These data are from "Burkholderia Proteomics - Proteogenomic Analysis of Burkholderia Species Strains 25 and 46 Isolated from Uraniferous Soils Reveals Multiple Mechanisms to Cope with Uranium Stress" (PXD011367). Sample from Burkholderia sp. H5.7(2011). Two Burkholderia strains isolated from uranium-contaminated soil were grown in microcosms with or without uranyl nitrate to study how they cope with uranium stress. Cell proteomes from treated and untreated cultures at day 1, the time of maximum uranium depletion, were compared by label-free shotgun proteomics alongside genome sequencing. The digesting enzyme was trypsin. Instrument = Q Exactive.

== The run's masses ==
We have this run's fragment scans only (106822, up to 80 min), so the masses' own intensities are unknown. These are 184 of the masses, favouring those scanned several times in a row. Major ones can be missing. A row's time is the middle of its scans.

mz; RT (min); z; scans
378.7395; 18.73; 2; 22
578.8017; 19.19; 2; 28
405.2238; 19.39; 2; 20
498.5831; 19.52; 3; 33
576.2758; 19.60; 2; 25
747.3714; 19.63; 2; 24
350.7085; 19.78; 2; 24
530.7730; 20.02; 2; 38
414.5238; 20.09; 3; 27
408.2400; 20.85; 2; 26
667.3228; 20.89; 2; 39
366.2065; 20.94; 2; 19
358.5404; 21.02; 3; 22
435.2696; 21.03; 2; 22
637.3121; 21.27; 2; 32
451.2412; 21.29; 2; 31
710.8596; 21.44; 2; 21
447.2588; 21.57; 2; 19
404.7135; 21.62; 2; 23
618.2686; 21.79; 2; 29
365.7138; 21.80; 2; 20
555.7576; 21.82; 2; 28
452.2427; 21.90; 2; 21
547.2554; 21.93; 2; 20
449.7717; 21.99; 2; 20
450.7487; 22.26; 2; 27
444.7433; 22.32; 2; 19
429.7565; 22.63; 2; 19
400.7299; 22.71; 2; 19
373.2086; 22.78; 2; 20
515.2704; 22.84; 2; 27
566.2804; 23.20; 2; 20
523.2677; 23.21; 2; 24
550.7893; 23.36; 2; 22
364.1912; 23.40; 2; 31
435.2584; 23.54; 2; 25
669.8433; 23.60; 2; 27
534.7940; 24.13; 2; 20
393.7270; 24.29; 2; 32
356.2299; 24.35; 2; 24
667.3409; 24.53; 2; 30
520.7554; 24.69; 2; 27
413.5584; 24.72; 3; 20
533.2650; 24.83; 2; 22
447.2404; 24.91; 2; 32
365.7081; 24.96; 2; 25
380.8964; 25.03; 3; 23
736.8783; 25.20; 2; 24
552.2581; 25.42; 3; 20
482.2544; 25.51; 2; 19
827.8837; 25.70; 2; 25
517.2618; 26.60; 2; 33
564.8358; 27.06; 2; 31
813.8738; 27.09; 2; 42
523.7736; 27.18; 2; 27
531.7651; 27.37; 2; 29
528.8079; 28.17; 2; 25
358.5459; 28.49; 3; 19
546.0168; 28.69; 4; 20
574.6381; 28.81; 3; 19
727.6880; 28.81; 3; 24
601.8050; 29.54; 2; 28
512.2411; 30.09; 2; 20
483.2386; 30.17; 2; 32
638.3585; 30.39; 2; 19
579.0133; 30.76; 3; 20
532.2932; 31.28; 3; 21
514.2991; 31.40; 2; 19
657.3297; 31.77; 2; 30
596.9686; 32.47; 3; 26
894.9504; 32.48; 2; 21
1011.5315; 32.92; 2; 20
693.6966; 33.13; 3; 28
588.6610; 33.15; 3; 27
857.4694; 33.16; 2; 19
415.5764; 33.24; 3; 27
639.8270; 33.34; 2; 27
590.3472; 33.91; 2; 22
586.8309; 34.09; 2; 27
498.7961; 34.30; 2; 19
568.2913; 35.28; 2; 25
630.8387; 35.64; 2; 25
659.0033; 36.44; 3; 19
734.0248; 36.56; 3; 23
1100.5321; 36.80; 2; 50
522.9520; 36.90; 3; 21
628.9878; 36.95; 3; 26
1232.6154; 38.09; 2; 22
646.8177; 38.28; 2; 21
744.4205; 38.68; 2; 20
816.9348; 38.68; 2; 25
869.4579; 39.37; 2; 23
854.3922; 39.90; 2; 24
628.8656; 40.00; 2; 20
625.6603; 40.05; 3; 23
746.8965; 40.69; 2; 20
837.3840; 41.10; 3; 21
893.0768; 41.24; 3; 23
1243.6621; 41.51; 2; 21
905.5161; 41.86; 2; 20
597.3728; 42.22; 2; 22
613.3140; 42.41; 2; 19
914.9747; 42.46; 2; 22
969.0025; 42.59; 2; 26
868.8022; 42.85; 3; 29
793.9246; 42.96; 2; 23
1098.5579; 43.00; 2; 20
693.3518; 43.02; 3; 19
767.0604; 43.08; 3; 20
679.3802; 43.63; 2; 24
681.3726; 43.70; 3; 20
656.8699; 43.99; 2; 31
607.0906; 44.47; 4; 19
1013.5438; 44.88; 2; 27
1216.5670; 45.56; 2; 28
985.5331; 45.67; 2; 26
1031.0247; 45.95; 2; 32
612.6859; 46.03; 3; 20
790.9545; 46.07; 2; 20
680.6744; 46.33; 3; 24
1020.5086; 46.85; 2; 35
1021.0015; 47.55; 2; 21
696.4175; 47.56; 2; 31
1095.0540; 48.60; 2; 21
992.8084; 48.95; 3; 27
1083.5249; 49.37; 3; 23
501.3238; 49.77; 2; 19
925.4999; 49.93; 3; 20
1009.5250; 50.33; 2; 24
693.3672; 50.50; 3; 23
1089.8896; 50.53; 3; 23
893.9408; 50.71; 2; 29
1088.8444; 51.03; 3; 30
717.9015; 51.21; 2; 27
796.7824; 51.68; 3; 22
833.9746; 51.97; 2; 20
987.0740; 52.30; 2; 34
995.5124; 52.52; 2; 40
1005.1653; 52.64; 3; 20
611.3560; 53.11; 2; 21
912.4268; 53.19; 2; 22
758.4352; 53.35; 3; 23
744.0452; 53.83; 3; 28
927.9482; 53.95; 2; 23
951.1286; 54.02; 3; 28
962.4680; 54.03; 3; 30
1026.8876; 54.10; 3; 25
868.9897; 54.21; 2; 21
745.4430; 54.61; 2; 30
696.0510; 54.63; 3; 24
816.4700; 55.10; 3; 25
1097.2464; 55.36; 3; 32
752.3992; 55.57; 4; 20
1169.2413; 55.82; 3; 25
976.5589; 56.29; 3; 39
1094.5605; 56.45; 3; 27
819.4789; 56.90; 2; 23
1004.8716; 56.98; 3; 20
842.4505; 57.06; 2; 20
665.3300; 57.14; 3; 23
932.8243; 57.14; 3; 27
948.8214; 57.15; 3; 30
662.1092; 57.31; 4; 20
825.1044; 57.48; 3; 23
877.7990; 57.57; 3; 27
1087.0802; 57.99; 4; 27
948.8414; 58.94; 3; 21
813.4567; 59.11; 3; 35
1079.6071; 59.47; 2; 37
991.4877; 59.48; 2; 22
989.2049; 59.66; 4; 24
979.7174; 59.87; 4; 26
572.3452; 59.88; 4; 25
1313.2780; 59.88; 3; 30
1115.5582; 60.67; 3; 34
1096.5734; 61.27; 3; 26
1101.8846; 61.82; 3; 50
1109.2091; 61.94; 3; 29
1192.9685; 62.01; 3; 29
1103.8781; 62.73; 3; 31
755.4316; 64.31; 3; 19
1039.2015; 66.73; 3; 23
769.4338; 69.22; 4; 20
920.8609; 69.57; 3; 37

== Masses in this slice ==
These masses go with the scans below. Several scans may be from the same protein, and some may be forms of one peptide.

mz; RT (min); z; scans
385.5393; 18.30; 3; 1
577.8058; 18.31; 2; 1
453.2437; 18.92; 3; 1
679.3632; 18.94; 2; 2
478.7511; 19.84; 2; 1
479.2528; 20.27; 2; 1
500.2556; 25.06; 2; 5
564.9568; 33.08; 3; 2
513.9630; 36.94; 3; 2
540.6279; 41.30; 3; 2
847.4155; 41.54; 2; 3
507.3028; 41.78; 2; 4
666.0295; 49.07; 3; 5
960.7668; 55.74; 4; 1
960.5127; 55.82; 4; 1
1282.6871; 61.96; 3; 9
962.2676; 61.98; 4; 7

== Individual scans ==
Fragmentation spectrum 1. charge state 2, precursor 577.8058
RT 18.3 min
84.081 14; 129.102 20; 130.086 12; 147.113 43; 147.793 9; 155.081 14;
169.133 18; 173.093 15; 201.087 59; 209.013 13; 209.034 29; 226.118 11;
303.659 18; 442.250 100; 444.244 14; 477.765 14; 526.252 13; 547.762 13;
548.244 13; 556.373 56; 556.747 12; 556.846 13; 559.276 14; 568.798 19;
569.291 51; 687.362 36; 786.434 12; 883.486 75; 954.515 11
Sequence: EAAPVKDEPAK (prob. 99%)
Peak identities:
- imm(K-NH3), 84.081
- y1-H2O, 129.102
- y1-NH3, 130.086
- y1, 147.113
- a2, 173.093
- b2, 201.087
- y8 2+, 442.250
- y4, 444.244
- y9 2+, 477.765
- y5, 559.276
- p-H2O 2+, 568.798
- p-NH3 2+, 569.291
- y6, 687.362
- y7, 786.434
- y8, 883.486
- y9, 954.515

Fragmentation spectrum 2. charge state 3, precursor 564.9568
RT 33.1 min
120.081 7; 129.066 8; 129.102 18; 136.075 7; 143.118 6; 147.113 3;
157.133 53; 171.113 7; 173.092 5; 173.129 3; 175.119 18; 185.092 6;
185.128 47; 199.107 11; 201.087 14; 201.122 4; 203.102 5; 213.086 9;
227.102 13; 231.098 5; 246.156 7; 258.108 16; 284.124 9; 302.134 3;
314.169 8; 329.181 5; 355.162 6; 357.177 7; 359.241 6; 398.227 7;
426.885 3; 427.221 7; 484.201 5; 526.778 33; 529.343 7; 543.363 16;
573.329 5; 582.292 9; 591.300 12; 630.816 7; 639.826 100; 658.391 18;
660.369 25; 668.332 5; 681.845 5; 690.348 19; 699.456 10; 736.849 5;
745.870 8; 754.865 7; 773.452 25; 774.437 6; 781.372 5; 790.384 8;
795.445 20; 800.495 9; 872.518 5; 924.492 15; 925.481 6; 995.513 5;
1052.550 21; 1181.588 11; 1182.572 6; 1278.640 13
Sequence: LAETPEGAEHDALLAR (prob. 99%)
Peak identities:
- int GA, 129.066
- a2, 157.133
- int TP-CO, 171.113
- int AE-CO, 173.092
- y1, 175.119
- b2, 185.128
- int TP, 199.107
- int AE, 201.087
- int ET-CO, 203.102
- int ET-H2O, 213.086
- int PE, 227.102
- int ET, 231.098
- y2, 246.156
- int EGA, 258.108
- int PEG, 284.124
- int AET, 302.134
- b3, 314.169
- int PEGA, 355.162
- y3, 359.241
- y7 2+, 398.227
- int PEGAE, 484.201
- y10 2+, 526.778
- y5, 543.363
- y11-H2O 2+, 582.292
- y11 2+, 591.300
- y12-H2O 2+, 630.816
- y12 2+, 639.826
- y6, 658.391
- y13-NH3 2+, 681.845
- y13 2+, 690.348
- y14-H2O 2+, 745.870
- y14 2+, 754.865
- y15 2+, 790.384
- y7, 795.445
- y8, 924.492
- y10, 1052.550
- y11, 1181.588
- y12, 1278.640

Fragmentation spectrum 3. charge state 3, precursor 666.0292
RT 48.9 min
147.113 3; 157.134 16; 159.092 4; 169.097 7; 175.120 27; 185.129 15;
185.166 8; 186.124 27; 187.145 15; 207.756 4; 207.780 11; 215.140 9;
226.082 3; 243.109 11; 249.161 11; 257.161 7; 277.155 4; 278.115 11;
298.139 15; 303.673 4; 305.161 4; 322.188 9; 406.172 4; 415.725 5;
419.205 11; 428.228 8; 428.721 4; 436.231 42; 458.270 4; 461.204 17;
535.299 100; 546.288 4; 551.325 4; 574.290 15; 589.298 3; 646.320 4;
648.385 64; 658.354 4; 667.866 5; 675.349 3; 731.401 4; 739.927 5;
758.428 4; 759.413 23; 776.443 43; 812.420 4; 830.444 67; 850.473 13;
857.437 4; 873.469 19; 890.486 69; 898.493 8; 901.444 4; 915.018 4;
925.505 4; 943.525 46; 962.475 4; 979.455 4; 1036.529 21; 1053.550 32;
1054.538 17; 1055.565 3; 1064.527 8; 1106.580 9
Sequence: LAGKPAEYLYNQLVNFR (prob. 99%)
Peak identities:
- a2, 157.134
- int PA, 169.097
- y1, 175.120
- b2, 185.129
- int GK, 186.124
- int NQ, 243.109
- int YL-CO, 249.161
- int AGK, 257.161
- int YL, 277.155
- int YN, 278.115
- int PAE, 298.139
- y2-NH3, 305.161
- y2, 322.188
- int YNQ, 406.172
- b8 2+, 415.725
- y3-NH3, 419.205
- y3, 436.231
- int PAEY, 461.204
- y4, 535.299
- int PAEYL, 574.290
- y5, 648.385
- y6-NH3, 759.413
- y6, 776.443
- b8, 830.444
- y7, 890.486
- b9, 943.525
- y8-NH3, 1036.529
- y8, 1053.550
- b10, 1106.580

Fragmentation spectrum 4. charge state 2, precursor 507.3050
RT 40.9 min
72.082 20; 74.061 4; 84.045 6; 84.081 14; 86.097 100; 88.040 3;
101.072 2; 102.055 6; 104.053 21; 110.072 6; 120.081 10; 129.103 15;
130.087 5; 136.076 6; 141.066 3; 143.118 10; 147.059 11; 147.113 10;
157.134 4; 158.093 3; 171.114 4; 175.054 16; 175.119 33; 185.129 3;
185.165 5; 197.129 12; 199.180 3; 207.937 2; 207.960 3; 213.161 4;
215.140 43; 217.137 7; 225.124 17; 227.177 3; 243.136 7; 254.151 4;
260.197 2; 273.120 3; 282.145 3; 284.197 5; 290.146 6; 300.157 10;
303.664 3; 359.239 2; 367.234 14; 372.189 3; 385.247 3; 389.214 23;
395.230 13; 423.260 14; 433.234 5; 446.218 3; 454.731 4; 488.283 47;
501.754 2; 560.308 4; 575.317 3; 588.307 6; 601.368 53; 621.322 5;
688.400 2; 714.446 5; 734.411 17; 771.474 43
Sequence: ELGLLVVDR (prob. 99%)
Peak identities:
- imm(V), 72.082
- imm(E-H2O), 84.045
- imm(L/I), 86.097
- imm(D), 88.040
- a1, 102.055
- int LG-CO, 143.118
- y1-NH3, 158.093
- int LG, 171.114
- y1, 175.119
- int LV-CO, 185.165
- int LL-CO, 199.180
- int LV, 213.161
- a2, 215.140
- b2-H2O, 225.124
- int LL, 227.177
- b2, 243.136
- y2-NH3, 273.120
- b3-H2O, 282.145
- int LGL, 284.197
- y2, 290.146
- b3, 300.157
- y3-NH3, 372.189
- y3, 389.214
- b4-H2O, 395.230
- y4, 488.283
- y5, 601.368
- y6, 714.446
- y7, 771.474

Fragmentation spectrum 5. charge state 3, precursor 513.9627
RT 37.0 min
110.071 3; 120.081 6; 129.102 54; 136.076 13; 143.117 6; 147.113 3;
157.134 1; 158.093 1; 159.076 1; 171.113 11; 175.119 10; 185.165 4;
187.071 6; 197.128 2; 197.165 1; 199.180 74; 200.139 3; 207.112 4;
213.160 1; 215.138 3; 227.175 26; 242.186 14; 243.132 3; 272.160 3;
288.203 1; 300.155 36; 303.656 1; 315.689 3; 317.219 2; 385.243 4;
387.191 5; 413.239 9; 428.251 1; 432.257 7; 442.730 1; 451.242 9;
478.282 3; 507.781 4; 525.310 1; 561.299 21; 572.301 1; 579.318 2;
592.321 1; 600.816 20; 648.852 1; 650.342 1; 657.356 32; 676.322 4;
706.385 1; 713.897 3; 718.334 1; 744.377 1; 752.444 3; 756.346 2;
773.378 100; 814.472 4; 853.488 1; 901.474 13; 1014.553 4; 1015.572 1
Sequence: LILGELKPDEGTVR (prob. 99%)
Peak identities:
- y1-NH3, 158.093
- int GT, 159.076
- y1, 175.119
- int GE, 187.071
- a2, 199.180
- int EL-CO, 215.138
- b2, 227.175
- int LK, 242.186
- int EL, 243.132
- int LGE, 300.155
- y7 2+, 387.191
- int ILGE, 413.239
- int GELK, 428.251
- y4, 432.257
- y8-NH3 2+, 442.730
- y8 2+, 451.242
- y9 2+, 507.781
- y5, 561.299
- y10 2+, 572.301
- y11 2+, 600.816
- y12-NH3 2+, 648.852
- y12 2+, 657.356
- y6, 676.322
- y13 2+, 713.897
- y7-NH3, 756.346
- y7, 773.378
- y8, 901.474
- y9, 1014.553
Likely interfering peptide: IGHVAPLTGGIAHLGK (3+), giving y1 147.113, b2 171.113, y3 317.219, y5 525.310, y8 752.444, y9 853.488

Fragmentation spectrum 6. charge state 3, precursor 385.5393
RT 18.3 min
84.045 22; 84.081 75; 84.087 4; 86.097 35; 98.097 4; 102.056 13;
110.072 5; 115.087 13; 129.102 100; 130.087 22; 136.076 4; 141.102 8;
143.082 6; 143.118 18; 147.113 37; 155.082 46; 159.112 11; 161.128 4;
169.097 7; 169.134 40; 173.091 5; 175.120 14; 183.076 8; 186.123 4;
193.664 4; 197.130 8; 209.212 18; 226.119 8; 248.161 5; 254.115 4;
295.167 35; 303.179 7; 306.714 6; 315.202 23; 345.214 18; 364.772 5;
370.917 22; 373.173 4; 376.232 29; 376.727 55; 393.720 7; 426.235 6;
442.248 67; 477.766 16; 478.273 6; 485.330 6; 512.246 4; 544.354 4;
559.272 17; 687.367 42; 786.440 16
Same neutral mass as scan 1, at another charge and at about the same time. Shared peaks include that scan's y1, y5, y6, y7, y8 2+ and y9 2+.
Sequence: EAAPVKDEPAK (prob. 99%)
Peak identities:
- imm(E-H2O), 84.045
- imm(K-NH3), 84.081
- a1, 102.056
- y1-H2O, 129.102
- y1-NH3, 130.087
- y1, 147.113
- a2, 173.091
- b2-H2O, 183.076
- b3-H2O, 254.115
- y8 3+, 295.167
- y3, 315.202
- int KDE, 373.173
- y7 2+, 393.720
- y4-H2O, 426.235
- y8 2+, 442.248
- y9 2+, 477.766
- y5, 559.272
- y6, 687.367
- y7, 786.440

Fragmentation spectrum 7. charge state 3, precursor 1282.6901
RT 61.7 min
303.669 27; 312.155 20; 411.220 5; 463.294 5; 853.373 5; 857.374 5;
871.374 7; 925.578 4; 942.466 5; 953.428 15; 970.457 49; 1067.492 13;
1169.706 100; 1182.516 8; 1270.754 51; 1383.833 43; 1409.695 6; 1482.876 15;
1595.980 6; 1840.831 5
Sequence: YPVNYGYIPQTLSGDGDPVDVLVITPFPLLAGSIVR (prob. 90%)
Peak identities:
- int DPV, 312.155
- int PVDV, 411.220
- y9 2+, 463.294
- b7, 857.374
- y9, 925.578
- a8, 942.466
- b8-NH3, 953.428
- b8, 970.457
- y11, 1169.706
- y12, 1270.754
- y13, 1383.833
- b12, 1409.695
- y14, 1482.876
- y15, 1595.980
- b17, 1840.831

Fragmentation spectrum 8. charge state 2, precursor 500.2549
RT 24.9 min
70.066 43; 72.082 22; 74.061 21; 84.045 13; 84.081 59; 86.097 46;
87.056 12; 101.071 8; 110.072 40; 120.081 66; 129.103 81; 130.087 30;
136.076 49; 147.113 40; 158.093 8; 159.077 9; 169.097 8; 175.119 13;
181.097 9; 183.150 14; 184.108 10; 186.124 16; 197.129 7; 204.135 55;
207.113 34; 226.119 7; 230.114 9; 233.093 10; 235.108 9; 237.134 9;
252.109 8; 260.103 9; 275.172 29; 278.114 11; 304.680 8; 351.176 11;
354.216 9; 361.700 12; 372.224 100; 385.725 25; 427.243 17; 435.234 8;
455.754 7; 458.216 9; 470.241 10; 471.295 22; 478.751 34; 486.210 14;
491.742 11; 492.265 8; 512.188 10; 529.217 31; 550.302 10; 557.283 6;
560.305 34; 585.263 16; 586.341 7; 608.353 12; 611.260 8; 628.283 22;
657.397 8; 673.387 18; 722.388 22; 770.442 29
Sequence: (+43.01)-SFNHVPAGK (prob. 85%)
Peak identities:
- imm(P), 70.066
- imm(V), 72.082
- imm(K-NH3), 84.081
- imm(N), 87.056
- imm(H), 110.072
- imm(F), 120.081
- y1-H2O, 129.103
- y1-NH3, 130.087
- y1, 147.113
- int PA, 169.097
- y2-H2O, 186.124
- int VP, 197.129
- y2, 204.135
- int PAG, 226.119
- int HV, 237.134
- int NH, 252.109
- b2-H2O, 260.103
- y3, 275.172
- b2, 278.114
- y6 2+, 304.680
- int NHV, 351.176
- y4-H2O, 354.216
- y7 2+, 361.700
- y4, 372.224
- y8 2+, 435.234
- y5, 471.295
- p-NH3 2+, 491.742
- b4-NH3, 512.188
- b4, 529.217
- y6, 608.353
- b5-NH3, 611.260
- b5, 628.283
- y7, 722.388

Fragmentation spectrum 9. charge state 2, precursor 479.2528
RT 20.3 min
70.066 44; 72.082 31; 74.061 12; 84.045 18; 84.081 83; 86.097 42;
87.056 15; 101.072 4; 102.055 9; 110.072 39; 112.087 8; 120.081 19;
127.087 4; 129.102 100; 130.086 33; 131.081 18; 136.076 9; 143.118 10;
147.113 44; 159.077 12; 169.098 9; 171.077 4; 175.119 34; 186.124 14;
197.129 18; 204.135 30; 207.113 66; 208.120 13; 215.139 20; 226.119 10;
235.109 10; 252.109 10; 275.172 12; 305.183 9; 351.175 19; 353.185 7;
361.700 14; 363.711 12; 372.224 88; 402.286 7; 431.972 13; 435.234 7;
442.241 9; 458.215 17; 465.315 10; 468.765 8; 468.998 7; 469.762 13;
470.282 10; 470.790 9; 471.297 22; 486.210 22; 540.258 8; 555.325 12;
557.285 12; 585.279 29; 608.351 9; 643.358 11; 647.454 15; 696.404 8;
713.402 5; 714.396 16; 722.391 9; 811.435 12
Sequence: SFNHVPAGK selected as M+1 (prob. 99%)
Peak identities:
- imm(P), 70.066
- imm(V), 72.082
- imm(K-NH3), 84.081
- imm(N), 87.056
- imm(H), 110.072
- imm(F), 120.081
- y1-H2O, 129.102
- y1-NH3, 130.086
- y1, 147.113
- int PA, 169.098
- y2-H2O, 186.124
- int VP, 197.129
- y2, 204.135
- a2, 207.113
- int PAG, 226.119
- b2, 235.109
- int NH, 252.109
- y3, 275.172
- int NHV, 351.175
- y7-NH3 2+, 353.185
- y7 2+, 361.700
- y4, 372.224
- y8 2+, 435.234
- a4, 458.215
- y5, 471.297
- b4, 486.210
- a5, 557.285
- b5, 585.279
- y6, 608.351
- y7, 722.391

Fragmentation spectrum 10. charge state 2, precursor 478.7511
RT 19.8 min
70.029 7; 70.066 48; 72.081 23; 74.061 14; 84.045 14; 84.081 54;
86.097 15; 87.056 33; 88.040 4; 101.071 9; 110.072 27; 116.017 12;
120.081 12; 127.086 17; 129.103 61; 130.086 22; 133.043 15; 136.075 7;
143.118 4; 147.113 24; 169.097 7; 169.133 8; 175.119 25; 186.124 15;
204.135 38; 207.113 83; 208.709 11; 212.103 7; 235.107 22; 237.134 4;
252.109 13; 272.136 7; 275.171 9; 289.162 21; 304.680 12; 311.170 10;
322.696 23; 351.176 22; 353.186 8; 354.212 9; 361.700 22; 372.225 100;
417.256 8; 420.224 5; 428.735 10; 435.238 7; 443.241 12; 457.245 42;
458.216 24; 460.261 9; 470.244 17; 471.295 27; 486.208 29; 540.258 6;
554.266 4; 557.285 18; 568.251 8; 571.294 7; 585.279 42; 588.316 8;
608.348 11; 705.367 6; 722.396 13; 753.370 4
Against scan 8, the neutral mass is about 43.01 Da lighter. Shared peaks include scan 8's y3, y4, y5, y6, y6 2+, y7, y7 2+ and y8 2+. Shifted by that mass: scan 8's b2 to 235.107, b4 to 486.208, b5 to 585.279.
Sequence: SFNHVPAGK (prob. 99%)
Peak identities:
- imm(P), 70.066
- imm(V), 72.081
- imm(K-NH3), 84.081
- imm(N), 87.056
- imm(H), 110.072
- imm(F), 120.081
- y1-H2O, 129.103
- y1-NH3, 130.086
- y1, 147.113
- int PA, 169.097
- y2-H2O, 186.124
- y2, 204.135
- a2, 207.113
- b2, 235.107
- int HV, 237.134
- int NH, 252.109
- y3, 275.171
- y6 2+, 304.680
- int NHV, 351.176
- y7-NH3 2+, 353.186
- y4-H2O, 354.212
- y7 2+, 361.700
- y4, 372.225
- y8 2+, 435.238
- a4, 458.216
- p-NH3 2+, 470.244
- y5, 471.295
- b4, 486.208
- a5, 557.285
- b5-NH3, 568.251
- b5, 585.279
- y6, 608.348
- y7-NH3, 705.367
- y7, 722.396
- b7, 753.370

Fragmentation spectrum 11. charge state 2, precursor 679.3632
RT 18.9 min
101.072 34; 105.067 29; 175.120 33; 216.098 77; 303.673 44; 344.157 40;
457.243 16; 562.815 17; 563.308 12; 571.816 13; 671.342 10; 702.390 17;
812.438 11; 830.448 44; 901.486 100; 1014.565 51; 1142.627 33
Sequence: SQQLAQQEAAKR (prob. 99%)
Peak identities:
- imm(Q), 101.072
- y1, 175.120
- b2, 216.098
- b3, 344.157
- b4, 457.243
- y10-H2O 2+, 562.815
- y10-NH3 2+, 563.308
- y10 2+, 571.816
- y6, 702.390
- y7-H2O, 812.438
- y7, 830.448
- y8, 901.486
- y9, 1014.565
- y10, 1142.627

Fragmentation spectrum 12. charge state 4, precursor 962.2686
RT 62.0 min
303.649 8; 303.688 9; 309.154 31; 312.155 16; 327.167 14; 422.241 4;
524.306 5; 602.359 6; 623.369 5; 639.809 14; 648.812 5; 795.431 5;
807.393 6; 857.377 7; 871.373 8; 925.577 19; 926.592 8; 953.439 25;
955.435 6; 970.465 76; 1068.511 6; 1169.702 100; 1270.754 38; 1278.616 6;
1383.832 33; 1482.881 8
Same neutral mass as scan 7, at another charge and at about the same time. Recurring here: scan 7's b7, b8, y9, y11, y12, y13 and y14.
Sequence: YPVNYGYIPQTLSGDGDPVDVLVITPFPLLAGSIVR (prob. 60%)
Peak identities:
- int PQT-H2O, 309.154
- int DPV, 312.155
- int PQT, 327.167
- int PVDVL, 524.306
- y6, 602.359
- int PVDVLV, 623.369
- b7, 857.377
- y9, 925.577
- b8-NH3, 953.439
- b8, 970.465
- y11, 1169.702
- y12, 1270.754
- b11-H2O, 1278.616
- y13, 1383.832
- y14, 1482.881

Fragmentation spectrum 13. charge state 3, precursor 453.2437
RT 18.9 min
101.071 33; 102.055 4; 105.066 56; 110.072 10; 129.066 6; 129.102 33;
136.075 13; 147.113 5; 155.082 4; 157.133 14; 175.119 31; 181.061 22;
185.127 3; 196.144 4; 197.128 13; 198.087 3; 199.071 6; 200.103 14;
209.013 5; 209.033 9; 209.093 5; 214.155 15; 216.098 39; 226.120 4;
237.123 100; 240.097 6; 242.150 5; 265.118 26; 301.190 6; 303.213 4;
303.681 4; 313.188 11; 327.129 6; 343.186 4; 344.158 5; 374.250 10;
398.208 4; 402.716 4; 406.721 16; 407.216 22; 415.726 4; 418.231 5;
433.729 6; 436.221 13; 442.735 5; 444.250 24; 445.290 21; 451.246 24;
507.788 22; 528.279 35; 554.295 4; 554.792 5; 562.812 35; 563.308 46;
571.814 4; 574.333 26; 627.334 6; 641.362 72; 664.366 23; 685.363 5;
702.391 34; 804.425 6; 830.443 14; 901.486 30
The same neutral mass as scan 11, at another charge and at about the same time. Recurring here: scan 11's b2, b3, y1, y6, y7, y8 and y10 2+.
Sequence: SQQLAQQEAAKR (prob. 99%)
Peak identities:
- imm(Q), 101.071
- imm(E), 102.055
- int LA-CO, 157.133
- y1, 175.119
- int LA, 185.127
- b2-H2O, 198.087
- b2-NH3, 199.071
- int AQ, 200.103
- int QL-CO, 214.155
- b2, 216.098
- int QL, 242.150
- y2, 303.213
- int QLA, 313.188
- b3-NH3, 327.129
- y6-NH3 2+, 343.186
- b3, 344.158
- y3, 374.250
- y7-H2O 2+, 406.721
- y7-NH3 2+, 407.216
- y7 2+, 415.726
- y8-NH3 2+, 442.735
- y4, 445.290
- y8 2+, 451.246
- y9 2+, 507.788
- b5, 528.279
- y10-H2O 2+, 562.812
- y10-NH3 2+, 563.308
- y10 2+, 571.814
- y5, 574.333
- y11-NH3 2+, 627.334
- y6-NH3, 685.363
- y6, 702.391
- y7, 830.443
- y8, 901.486

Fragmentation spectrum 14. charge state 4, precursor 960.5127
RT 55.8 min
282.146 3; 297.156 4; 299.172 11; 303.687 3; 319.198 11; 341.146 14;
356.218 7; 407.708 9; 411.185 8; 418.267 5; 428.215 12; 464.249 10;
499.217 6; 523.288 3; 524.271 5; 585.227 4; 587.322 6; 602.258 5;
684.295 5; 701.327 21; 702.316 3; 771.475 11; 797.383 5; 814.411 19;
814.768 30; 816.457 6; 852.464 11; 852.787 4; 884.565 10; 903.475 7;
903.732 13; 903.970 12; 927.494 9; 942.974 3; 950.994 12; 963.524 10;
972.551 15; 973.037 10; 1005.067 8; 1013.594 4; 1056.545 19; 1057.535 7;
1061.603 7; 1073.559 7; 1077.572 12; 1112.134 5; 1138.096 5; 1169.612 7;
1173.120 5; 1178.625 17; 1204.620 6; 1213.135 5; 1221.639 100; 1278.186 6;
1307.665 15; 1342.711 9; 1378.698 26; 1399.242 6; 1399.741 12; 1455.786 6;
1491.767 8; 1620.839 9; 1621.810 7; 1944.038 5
Sequence: DLPQDFNVIIEIPAQSDPVKYEADKELGLLVVDR (prob. 90%)
Peak identities:
- int PAQ, 297.156
- int PQD, 341.146
- int IIE, 356.218
- int PAQSD, 499.217
- int PQDFN, 602.258
- int PQDFNV, 701.327
- y7, 771.475
- y22 3+, 814.768
- y23 3+, 852.464
- y8, 884.565
- y32 4+, 903.475
- y32 4+ 13C, 903.732
- y17-H2O 2+, 963.524
- y17 2+, 972.551
- y9, 1013.594
- y19 2+, 1073.559
- y21 2+, 1173.120
- y22-NH3 2+, 1213.135
- y22 2+, 1221.639
- y23 2+, 1278.186
- y24 2+, 1342.711
- y25 2+, 1399.242
- y25 2+ 13C, 1399.741
- y26 2+, 1455.786

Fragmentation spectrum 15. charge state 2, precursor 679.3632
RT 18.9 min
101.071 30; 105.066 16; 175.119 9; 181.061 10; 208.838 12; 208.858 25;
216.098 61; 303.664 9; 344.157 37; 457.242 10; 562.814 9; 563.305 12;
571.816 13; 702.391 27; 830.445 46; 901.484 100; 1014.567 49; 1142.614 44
The same precursor as scan 11 and at about the same time. Recurring here: scan 11's b4, y1, y6, y7, y8, y9, y10 and y10 2+.
Sequence: SQQLAQQEAAKR (prob. 99%)
Peak identities:
- imm(Q), 101.071
- y1, 175.119
- b2, 216.098
- b3, 344.157
- b4, 457.242
- y10-H2O 2+, 562.814
- y10-NH3 2+, 563.305
- y10 2+, 571.816
- y6, 702.391
- y7, 830.445
- y8, 901.484
- y9, 1014.567
- y10, 1142.614

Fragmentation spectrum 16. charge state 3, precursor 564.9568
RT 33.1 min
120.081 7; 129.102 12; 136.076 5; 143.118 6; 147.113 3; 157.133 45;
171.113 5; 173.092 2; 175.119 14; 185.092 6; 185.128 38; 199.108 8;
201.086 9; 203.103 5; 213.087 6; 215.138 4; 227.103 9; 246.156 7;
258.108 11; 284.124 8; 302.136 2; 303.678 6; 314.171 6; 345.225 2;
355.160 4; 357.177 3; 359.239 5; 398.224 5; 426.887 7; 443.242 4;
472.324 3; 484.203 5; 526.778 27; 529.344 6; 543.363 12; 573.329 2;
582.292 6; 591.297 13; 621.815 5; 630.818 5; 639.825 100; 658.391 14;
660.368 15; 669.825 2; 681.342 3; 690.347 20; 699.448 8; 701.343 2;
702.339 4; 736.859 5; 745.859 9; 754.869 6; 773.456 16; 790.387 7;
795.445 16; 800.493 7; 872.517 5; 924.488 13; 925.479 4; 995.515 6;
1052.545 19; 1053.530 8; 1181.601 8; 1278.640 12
Same precursor as scan 2 and at about the same time. Recurring here: scan 2's y10, y10 2+, y11 2+, y12, y12 2+, y13 2+, y14 2+ and y15 2+.
Sequence: LAETPEGAEHDALLAR (prob. 99%)
Peak identities:
- a2, 157.133
- int TP-CO, 171.113
- int AE-CO, 173.092
- y1, 175.119
- b2, 185.128
- int TP, 199.108
- int AE, 201.086
- int PE, 227.103
- y2, 246.156
- int EGA, 258.108
- int PEG, 284.124
- int AET, 302.136
- b3, 314.171
- int PEGA, 355.160
- y3, 359.239
- y7 2+, 398.224
- y4, 472.324
- int PEGAE, 484.203
- y10 2+, 526.778
- y5, 543.363
- y11-H2O 2+, 582.292
- y11 2+, 591.297
- y12-H2O 2+, 630.818
- y12 2+, 639.825
- y6, 658.391
- y13-H2O 2+, 681.342
- y13 2+, 690.347
- y14-H2O 2+, 745.859
- y14 2+, 754.869
- y15 2+, 790.387
- y7, 795.445
- y8, 924.488
- y10, 1052.545
- y12, 1278.640
Likely interfering peptide: SNQTGIAIGLR (2+), giving y3 345.225, y5 529.344, y7 699.448, y8 800.493

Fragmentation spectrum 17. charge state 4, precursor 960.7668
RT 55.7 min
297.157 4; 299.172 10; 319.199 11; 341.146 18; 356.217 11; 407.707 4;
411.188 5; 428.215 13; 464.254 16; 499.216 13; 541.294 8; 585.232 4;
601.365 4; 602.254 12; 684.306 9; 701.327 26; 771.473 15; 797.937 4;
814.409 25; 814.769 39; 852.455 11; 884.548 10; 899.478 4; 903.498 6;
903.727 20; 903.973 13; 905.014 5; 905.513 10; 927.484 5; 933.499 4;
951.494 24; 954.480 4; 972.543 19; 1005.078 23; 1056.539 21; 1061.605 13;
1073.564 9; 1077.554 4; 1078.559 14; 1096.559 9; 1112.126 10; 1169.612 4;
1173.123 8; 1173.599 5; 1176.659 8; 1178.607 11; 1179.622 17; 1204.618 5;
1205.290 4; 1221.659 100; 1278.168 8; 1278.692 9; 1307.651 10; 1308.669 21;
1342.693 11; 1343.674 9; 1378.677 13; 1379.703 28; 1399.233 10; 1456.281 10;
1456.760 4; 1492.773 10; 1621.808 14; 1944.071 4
Sequence: DLPQDFNVIIEIPAQSDPVKYEADKELGLLVVDR selected as M+1 (prob. 85%)
Peak identities:
- int PAQ, 297.157
- int PQD, 341.146
- int IIE, 356.217
- int PAQSD, 499.216
- y5, 601.365
- int PQDFN, 602.254
- int PQDFNV, 701.327
- y7, 771.473
- y22 3+, 814.769
- y23 3+, 852.455
- y8, 884.548
- y17 2+, 972.543
- y19 2+, 1073.564
- y21 2+, 1173.123
- y22 2+, 1221.659
- y23 2+, 1278.168
- y24 2+, 1342.693
- b12-H2O, 1379.703
- y25 2+, 1399.233
- y17, 1944.071

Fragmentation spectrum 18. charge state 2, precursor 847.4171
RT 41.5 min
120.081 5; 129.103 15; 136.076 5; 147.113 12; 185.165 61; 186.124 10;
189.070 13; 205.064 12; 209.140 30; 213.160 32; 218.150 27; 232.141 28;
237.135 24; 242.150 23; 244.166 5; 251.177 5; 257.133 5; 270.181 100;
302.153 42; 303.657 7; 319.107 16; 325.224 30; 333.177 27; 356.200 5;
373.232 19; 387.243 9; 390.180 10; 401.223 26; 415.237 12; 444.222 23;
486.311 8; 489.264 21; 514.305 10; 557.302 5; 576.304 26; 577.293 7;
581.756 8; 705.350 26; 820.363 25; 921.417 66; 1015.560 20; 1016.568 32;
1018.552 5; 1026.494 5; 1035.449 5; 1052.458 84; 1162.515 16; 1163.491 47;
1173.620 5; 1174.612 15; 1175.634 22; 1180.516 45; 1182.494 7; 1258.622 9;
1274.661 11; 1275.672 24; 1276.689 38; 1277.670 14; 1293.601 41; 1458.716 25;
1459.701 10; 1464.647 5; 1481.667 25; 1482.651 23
Sequence: VLGMLQMTDESGVDAK (prob. 99%)
Peak identities:
- y1-H2O, 129.103
- y1, 147.113
- a2, 185.165
- int GM, 189.070
- b2, 213.160
- y2, 218.150
- int LQ, 242.150
- b3, 270.181
- int LGM, 302.153
- y3, 333.177
- b4, 401.223
- int LGML, 415.237
- a5, 486.311
- y5, 489.264
- b5, 514.305
- y6, 576.304
- y11-H2O 2+, 581.756
- y8, 820.363
- y9, 921.417
- y10, 1052.458
- y11-H2O, 1162.515
- y11-NH3, 1163.491
- y11, 1180.516
- y12, 1293.601
- y14-NH3, 1464.647
- y14, 1481.667
Likely interfering peptide: GM(+15.99)NVTGTPTIFLPDGR (2+), giving b2 205.064, y2 232.141, b3 319.107, y4 444.222, y5 557.302, y9 1015.560, y11 1173.620

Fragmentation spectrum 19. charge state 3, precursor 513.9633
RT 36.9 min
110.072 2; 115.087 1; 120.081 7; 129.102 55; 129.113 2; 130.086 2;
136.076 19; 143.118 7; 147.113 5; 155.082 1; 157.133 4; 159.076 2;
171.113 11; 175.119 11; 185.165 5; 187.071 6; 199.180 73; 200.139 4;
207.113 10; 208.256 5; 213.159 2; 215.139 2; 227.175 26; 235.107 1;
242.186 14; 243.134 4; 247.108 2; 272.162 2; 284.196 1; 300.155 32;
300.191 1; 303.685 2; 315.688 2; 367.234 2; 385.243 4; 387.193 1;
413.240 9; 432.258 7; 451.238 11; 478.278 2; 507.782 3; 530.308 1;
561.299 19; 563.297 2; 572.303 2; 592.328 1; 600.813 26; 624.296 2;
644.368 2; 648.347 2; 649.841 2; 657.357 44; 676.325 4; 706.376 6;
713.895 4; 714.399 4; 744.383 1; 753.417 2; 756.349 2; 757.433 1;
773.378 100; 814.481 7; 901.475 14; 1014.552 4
Same precursor as scan 5 and at about the same time. Recurring here: that scan's y8, y8 2+, y9, y9 2+, y10 2+, y11 2+, y12 2+ and y13 2+.
Sequence: LILGELKPDEGTVR (prob. 99%)
Peak identities:
- imm(R), 129.113
- int LG-CO, 143.118
- int GT, 159.076
- int LG, 171.113
- y1, 175.119
- int GE, 187.071
- a2, 199.180
- int EL-CO, 215.139
- b2, 227.175
- int LK, 242.186
- int EL, 243.134
- int ILG, 284.196
- int LGE, 300.155
- y7 2+, 387.193
- int ILGE, 413.240
- y4, 432.258
- y8 2+, 451.238
- y9 2+, 507.782
- y5, 561.299
- y10-H2O 2+, 563.297
- y10 2+, 572.303
- y11 2+, 600.813
- y12-H2O 2+, 648.347
- y12 2+, 657.357
- y6, 676.325
- y13 2+, 713.895
- y13 2+ 13C, 714.399
- y7-NH3, 756.349
- y7, 773.378
- y8, 901.475
- y9, 1014.552

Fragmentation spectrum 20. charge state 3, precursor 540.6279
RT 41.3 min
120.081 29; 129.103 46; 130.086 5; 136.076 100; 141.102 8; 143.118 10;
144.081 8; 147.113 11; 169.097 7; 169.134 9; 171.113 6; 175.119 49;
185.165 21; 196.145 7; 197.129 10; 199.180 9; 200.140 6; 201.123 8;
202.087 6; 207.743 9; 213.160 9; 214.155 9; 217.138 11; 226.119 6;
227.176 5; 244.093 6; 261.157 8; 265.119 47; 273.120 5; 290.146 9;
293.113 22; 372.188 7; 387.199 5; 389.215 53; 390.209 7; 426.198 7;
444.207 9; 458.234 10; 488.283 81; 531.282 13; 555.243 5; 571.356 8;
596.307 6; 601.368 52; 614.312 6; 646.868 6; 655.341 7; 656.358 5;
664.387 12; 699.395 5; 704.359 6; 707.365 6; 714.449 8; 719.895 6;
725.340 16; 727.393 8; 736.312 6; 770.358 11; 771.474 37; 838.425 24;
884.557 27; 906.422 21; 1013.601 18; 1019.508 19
Against scan 4, the neutral mass is about 606.27 Da heavier. The peaks in common include that scan's y1, y2, y3, y4, y5, y6 and y7. Moved by the same mass: scan 4's b3 to 906.422 (b8 here).
Sequence: YEADKELGLLVVDR (prob. 99%)
Peak identities:
- imm(Y), 136.076
- int LG-CO, 143.118
- int LG, 171.113
- y1, 175.119
- int LV-CO, 185.165
- int LL-CO, 199.180
- int LV, 213.160
- int LL, 227.176
- a2, 265.119
- y2-NH3, 273.120
- y2, 290.146
- b2, 293.113
- y3-NH3, 372.188
- y3, 389.215
- int EADK, 444.207
- y4, 488.283
- y10 2+, 571.356
- y5, 601.368
- y12 2+, 664.387
- y6, 714.449
- y13-H2O 2+, 719.895
- b6, 736.312
- y7, 771.474
- y8, 884.557
- b8, 906.422
- y9, 1013.601
- b9, 1019.508

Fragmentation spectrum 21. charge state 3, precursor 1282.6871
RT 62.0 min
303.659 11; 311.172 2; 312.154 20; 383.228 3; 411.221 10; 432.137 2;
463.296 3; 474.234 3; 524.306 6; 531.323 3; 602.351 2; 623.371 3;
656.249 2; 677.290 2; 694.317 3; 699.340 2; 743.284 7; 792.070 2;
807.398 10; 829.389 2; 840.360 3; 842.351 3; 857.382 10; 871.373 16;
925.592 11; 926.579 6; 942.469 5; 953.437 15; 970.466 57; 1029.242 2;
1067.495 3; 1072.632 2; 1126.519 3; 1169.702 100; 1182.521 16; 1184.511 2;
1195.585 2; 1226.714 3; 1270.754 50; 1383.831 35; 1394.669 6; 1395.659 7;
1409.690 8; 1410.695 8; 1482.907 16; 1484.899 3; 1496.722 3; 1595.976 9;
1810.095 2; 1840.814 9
Same precursor as scan 7 and at about the same time. Shared peaks include scan 7's b17, y9, y9 2+, y11, y12, y13, y14 and y15.
Sequence: YPVNYGYIPQTLSGDGDPVDVLVITPFPLLAGSIVR (prob. 99%)
Peak identities:
- int PVN, 311.172
- int DPV, 312.154
- int PVDV, 411.221
- y9 2+, 463.296
- b4, 474.234
- int PVDVL, 524.306
- y5, 531.323
- y6, 602.351
- int PVDVLV, 623.371
- b6-NH3, 677.290
- b6, 694.317
- a7, 829.389
- b7-NH3, 840.360
- b7, 857.382
- y9, 925.592
- a8, 942.469
- b8-NH3, 953.437
- b8, 970.466
- y10, 1072.632
- y11, 1169.702
- b10, 1195.585
- y12, 1270.754
- y13, 1383.831
- b12, 1409.690
- b12 13C, 1410.695
- y14, 1482.907
- b13, 1496.722
- y15, 1595.976
- y17, 1810.095
- b17, 1840.814

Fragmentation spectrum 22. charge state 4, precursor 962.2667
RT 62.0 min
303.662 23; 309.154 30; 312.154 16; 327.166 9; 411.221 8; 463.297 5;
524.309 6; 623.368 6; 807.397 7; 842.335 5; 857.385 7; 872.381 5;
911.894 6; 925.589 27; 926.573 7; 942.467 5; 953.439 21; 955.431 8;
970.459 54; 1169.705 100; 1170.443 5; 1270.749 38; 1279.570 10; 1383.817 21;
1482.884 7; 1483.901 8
The same neutral mass as scan 21, at another charge and at about the same time. Recurring here: that scan's b7, b8, y9, y9 2+, y11, y12, y13 and y14.
Sequence: YPVNYGYIPQTLSGDGDPVDVLVITPFPLLAGSIVR (prob. 60%)
Peak identities:
- int PQT-H2O, 309.154
- int DPV, 312.154
- int PQT, 327.166
- int PVDV, 411.221
- y9 2+, 463.297
- int PVDVL, 524.309
- b7, 857.385
- y9, 925.589
- a8, 942.467
- b8-NH3, 953.439
- b8, 970.459
- y11, 1169.705
- y12, 1270.749
- y13, 1383.817
- y14, 1482.884

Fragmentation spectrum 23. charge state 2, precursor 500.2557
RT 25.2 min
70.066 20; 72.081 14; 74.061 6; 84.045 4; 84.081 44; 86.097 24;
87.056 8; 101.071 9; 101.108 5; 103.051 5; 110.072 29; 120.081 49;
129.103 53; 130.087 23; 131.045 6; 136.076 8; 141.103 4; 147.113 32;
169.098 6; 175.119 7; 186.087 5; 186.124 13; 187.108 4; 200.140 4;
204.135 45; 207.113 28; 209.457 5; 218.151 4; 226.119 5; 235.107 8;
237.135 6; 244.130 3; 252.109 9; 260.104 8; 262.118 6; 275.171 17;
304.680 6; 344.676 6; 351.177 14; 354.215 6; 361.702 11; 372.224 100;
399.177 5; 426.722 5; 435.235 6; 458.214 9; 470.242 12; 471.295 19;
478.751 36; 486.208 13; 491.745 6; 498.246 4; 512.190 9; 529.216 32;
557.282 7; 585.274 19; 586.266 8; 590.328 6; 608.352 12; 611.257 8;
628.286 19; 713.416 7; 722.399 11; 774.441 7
The same precursor as scan 8 and at about the same time. Recurring here: that scan's y3, y4, y5, y6, y6 2+, y7, y7 2+ and y8 2+.
Sequence: (+43.01)-SFNHVPAGK (prob. 90%)
Peak identities:
- imm(P), 70.066
- imm(V), 72.081
- imm(K-NH3), 84.081
- imm(N), 87.056
- imm(K), 101.108
- a1, 103.051
- imm(H), 110.072
- imm(F), 120.081
- y1-H2O, 129.103
- y1-NH3, 130.087
- b1, 131.045
- int PA-CO, 141.103
- y1, 147.113
- int PA, 169.098
- y2-H2O, 186.124
- y2-NH3, 187.108
- y2, 204.135
- int PAG, 226.119
- int HV, 237.135
- int NH, 252.109
- b2-H2O, 260.104
- int FN, 262.118
- y3, 275.171
- y6 2+, 304.680
- int NHV, 351.177
- y4-H2O, 354.215
- y7 2+, 361.702
- y4, 372.224
- int FNH, 399.177
- y8-NH3 2+, 426.722
- y8 2+, 435.235
- y5, 471.295
- p-NH3 2+, 491.745
- int FNHV, 498.246
- b4-NH3, 512.190
- b4, 529.216
- y6, 608.352
- b5-NH3, 611.257
- b5, 628.286
- y7, 722.399

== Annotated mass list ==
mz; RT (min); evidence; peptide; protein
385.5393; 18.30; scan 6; EAAPVKDEPAK; uup
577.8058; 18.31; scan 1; EAAPVKDEPAK; uup
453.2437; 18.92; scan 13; SQQLAQQEAAKR; a variant or close relative of uup
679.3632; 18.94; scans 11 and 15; SQQLAQQEAAKR; a variant or close relative of uup
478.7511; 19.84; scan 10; SFNHVPAGK; ppa
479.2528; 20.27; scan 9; SFNHVPAGK selected as M+1; ppa
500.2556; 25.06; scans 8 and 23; (+43.01)-SFNHVPAGK; ppa
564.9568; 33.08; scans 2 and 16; LAETPEGAEHDALLAR; a variant or close relative of uup
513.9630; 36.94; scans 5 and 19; LILGELKPDEGTVR; uup
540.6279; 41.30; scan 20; YEADKELGLLVVDR; ppa
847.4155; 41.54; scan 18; VLGMLQMTDESGVDAK; ppa
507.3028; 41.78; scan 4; ELGLLVVDR; ppa
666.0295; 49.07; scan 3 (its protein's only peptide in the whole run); LAGKPAEYLYNQLVNFR; C-type cytochrome (A0AAQ2BMB8) (rests on one peptide)
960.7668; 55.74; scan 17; DLPQDFNVIIEIPAQSDPVKYEADKELGLLVVDR selected as M+1; ppa
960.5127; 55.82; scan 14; DLPQDFNVIIEIPAQSDPVKYEADKELGLLVVDR; ppa
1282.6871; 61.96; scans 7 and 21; YPVNYGYIPQTLSGDGDPVDVLVITPFPLLAGSIVR; ppa
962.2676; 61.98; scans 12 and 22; YPVNYGYIPQTLSGDGDPVDVLVITPFPLLAGSIVR (uncertain); ppa, if the peptide is right

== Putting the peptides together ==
- Scans 1, 2, 5, 6, 11, 13, 15, 16 and 19: 4 peptides of ATP-binding protein Uup (uup, A0A8I1AS18, Burkholderia cepacia) or of its close relatives.
- Scans 4, 7, 8, 9, 10, 14, 17, 18, 20, 21 and 23: 6 peptides of Inorganic pyrophosphatase (ppa, A0A1R1JFB5, Burkholderia ubonensis). These scans cover residues 2-44, 52-87 and 90-105 of its 175 residues. Scans 12 and 22 may belong here too.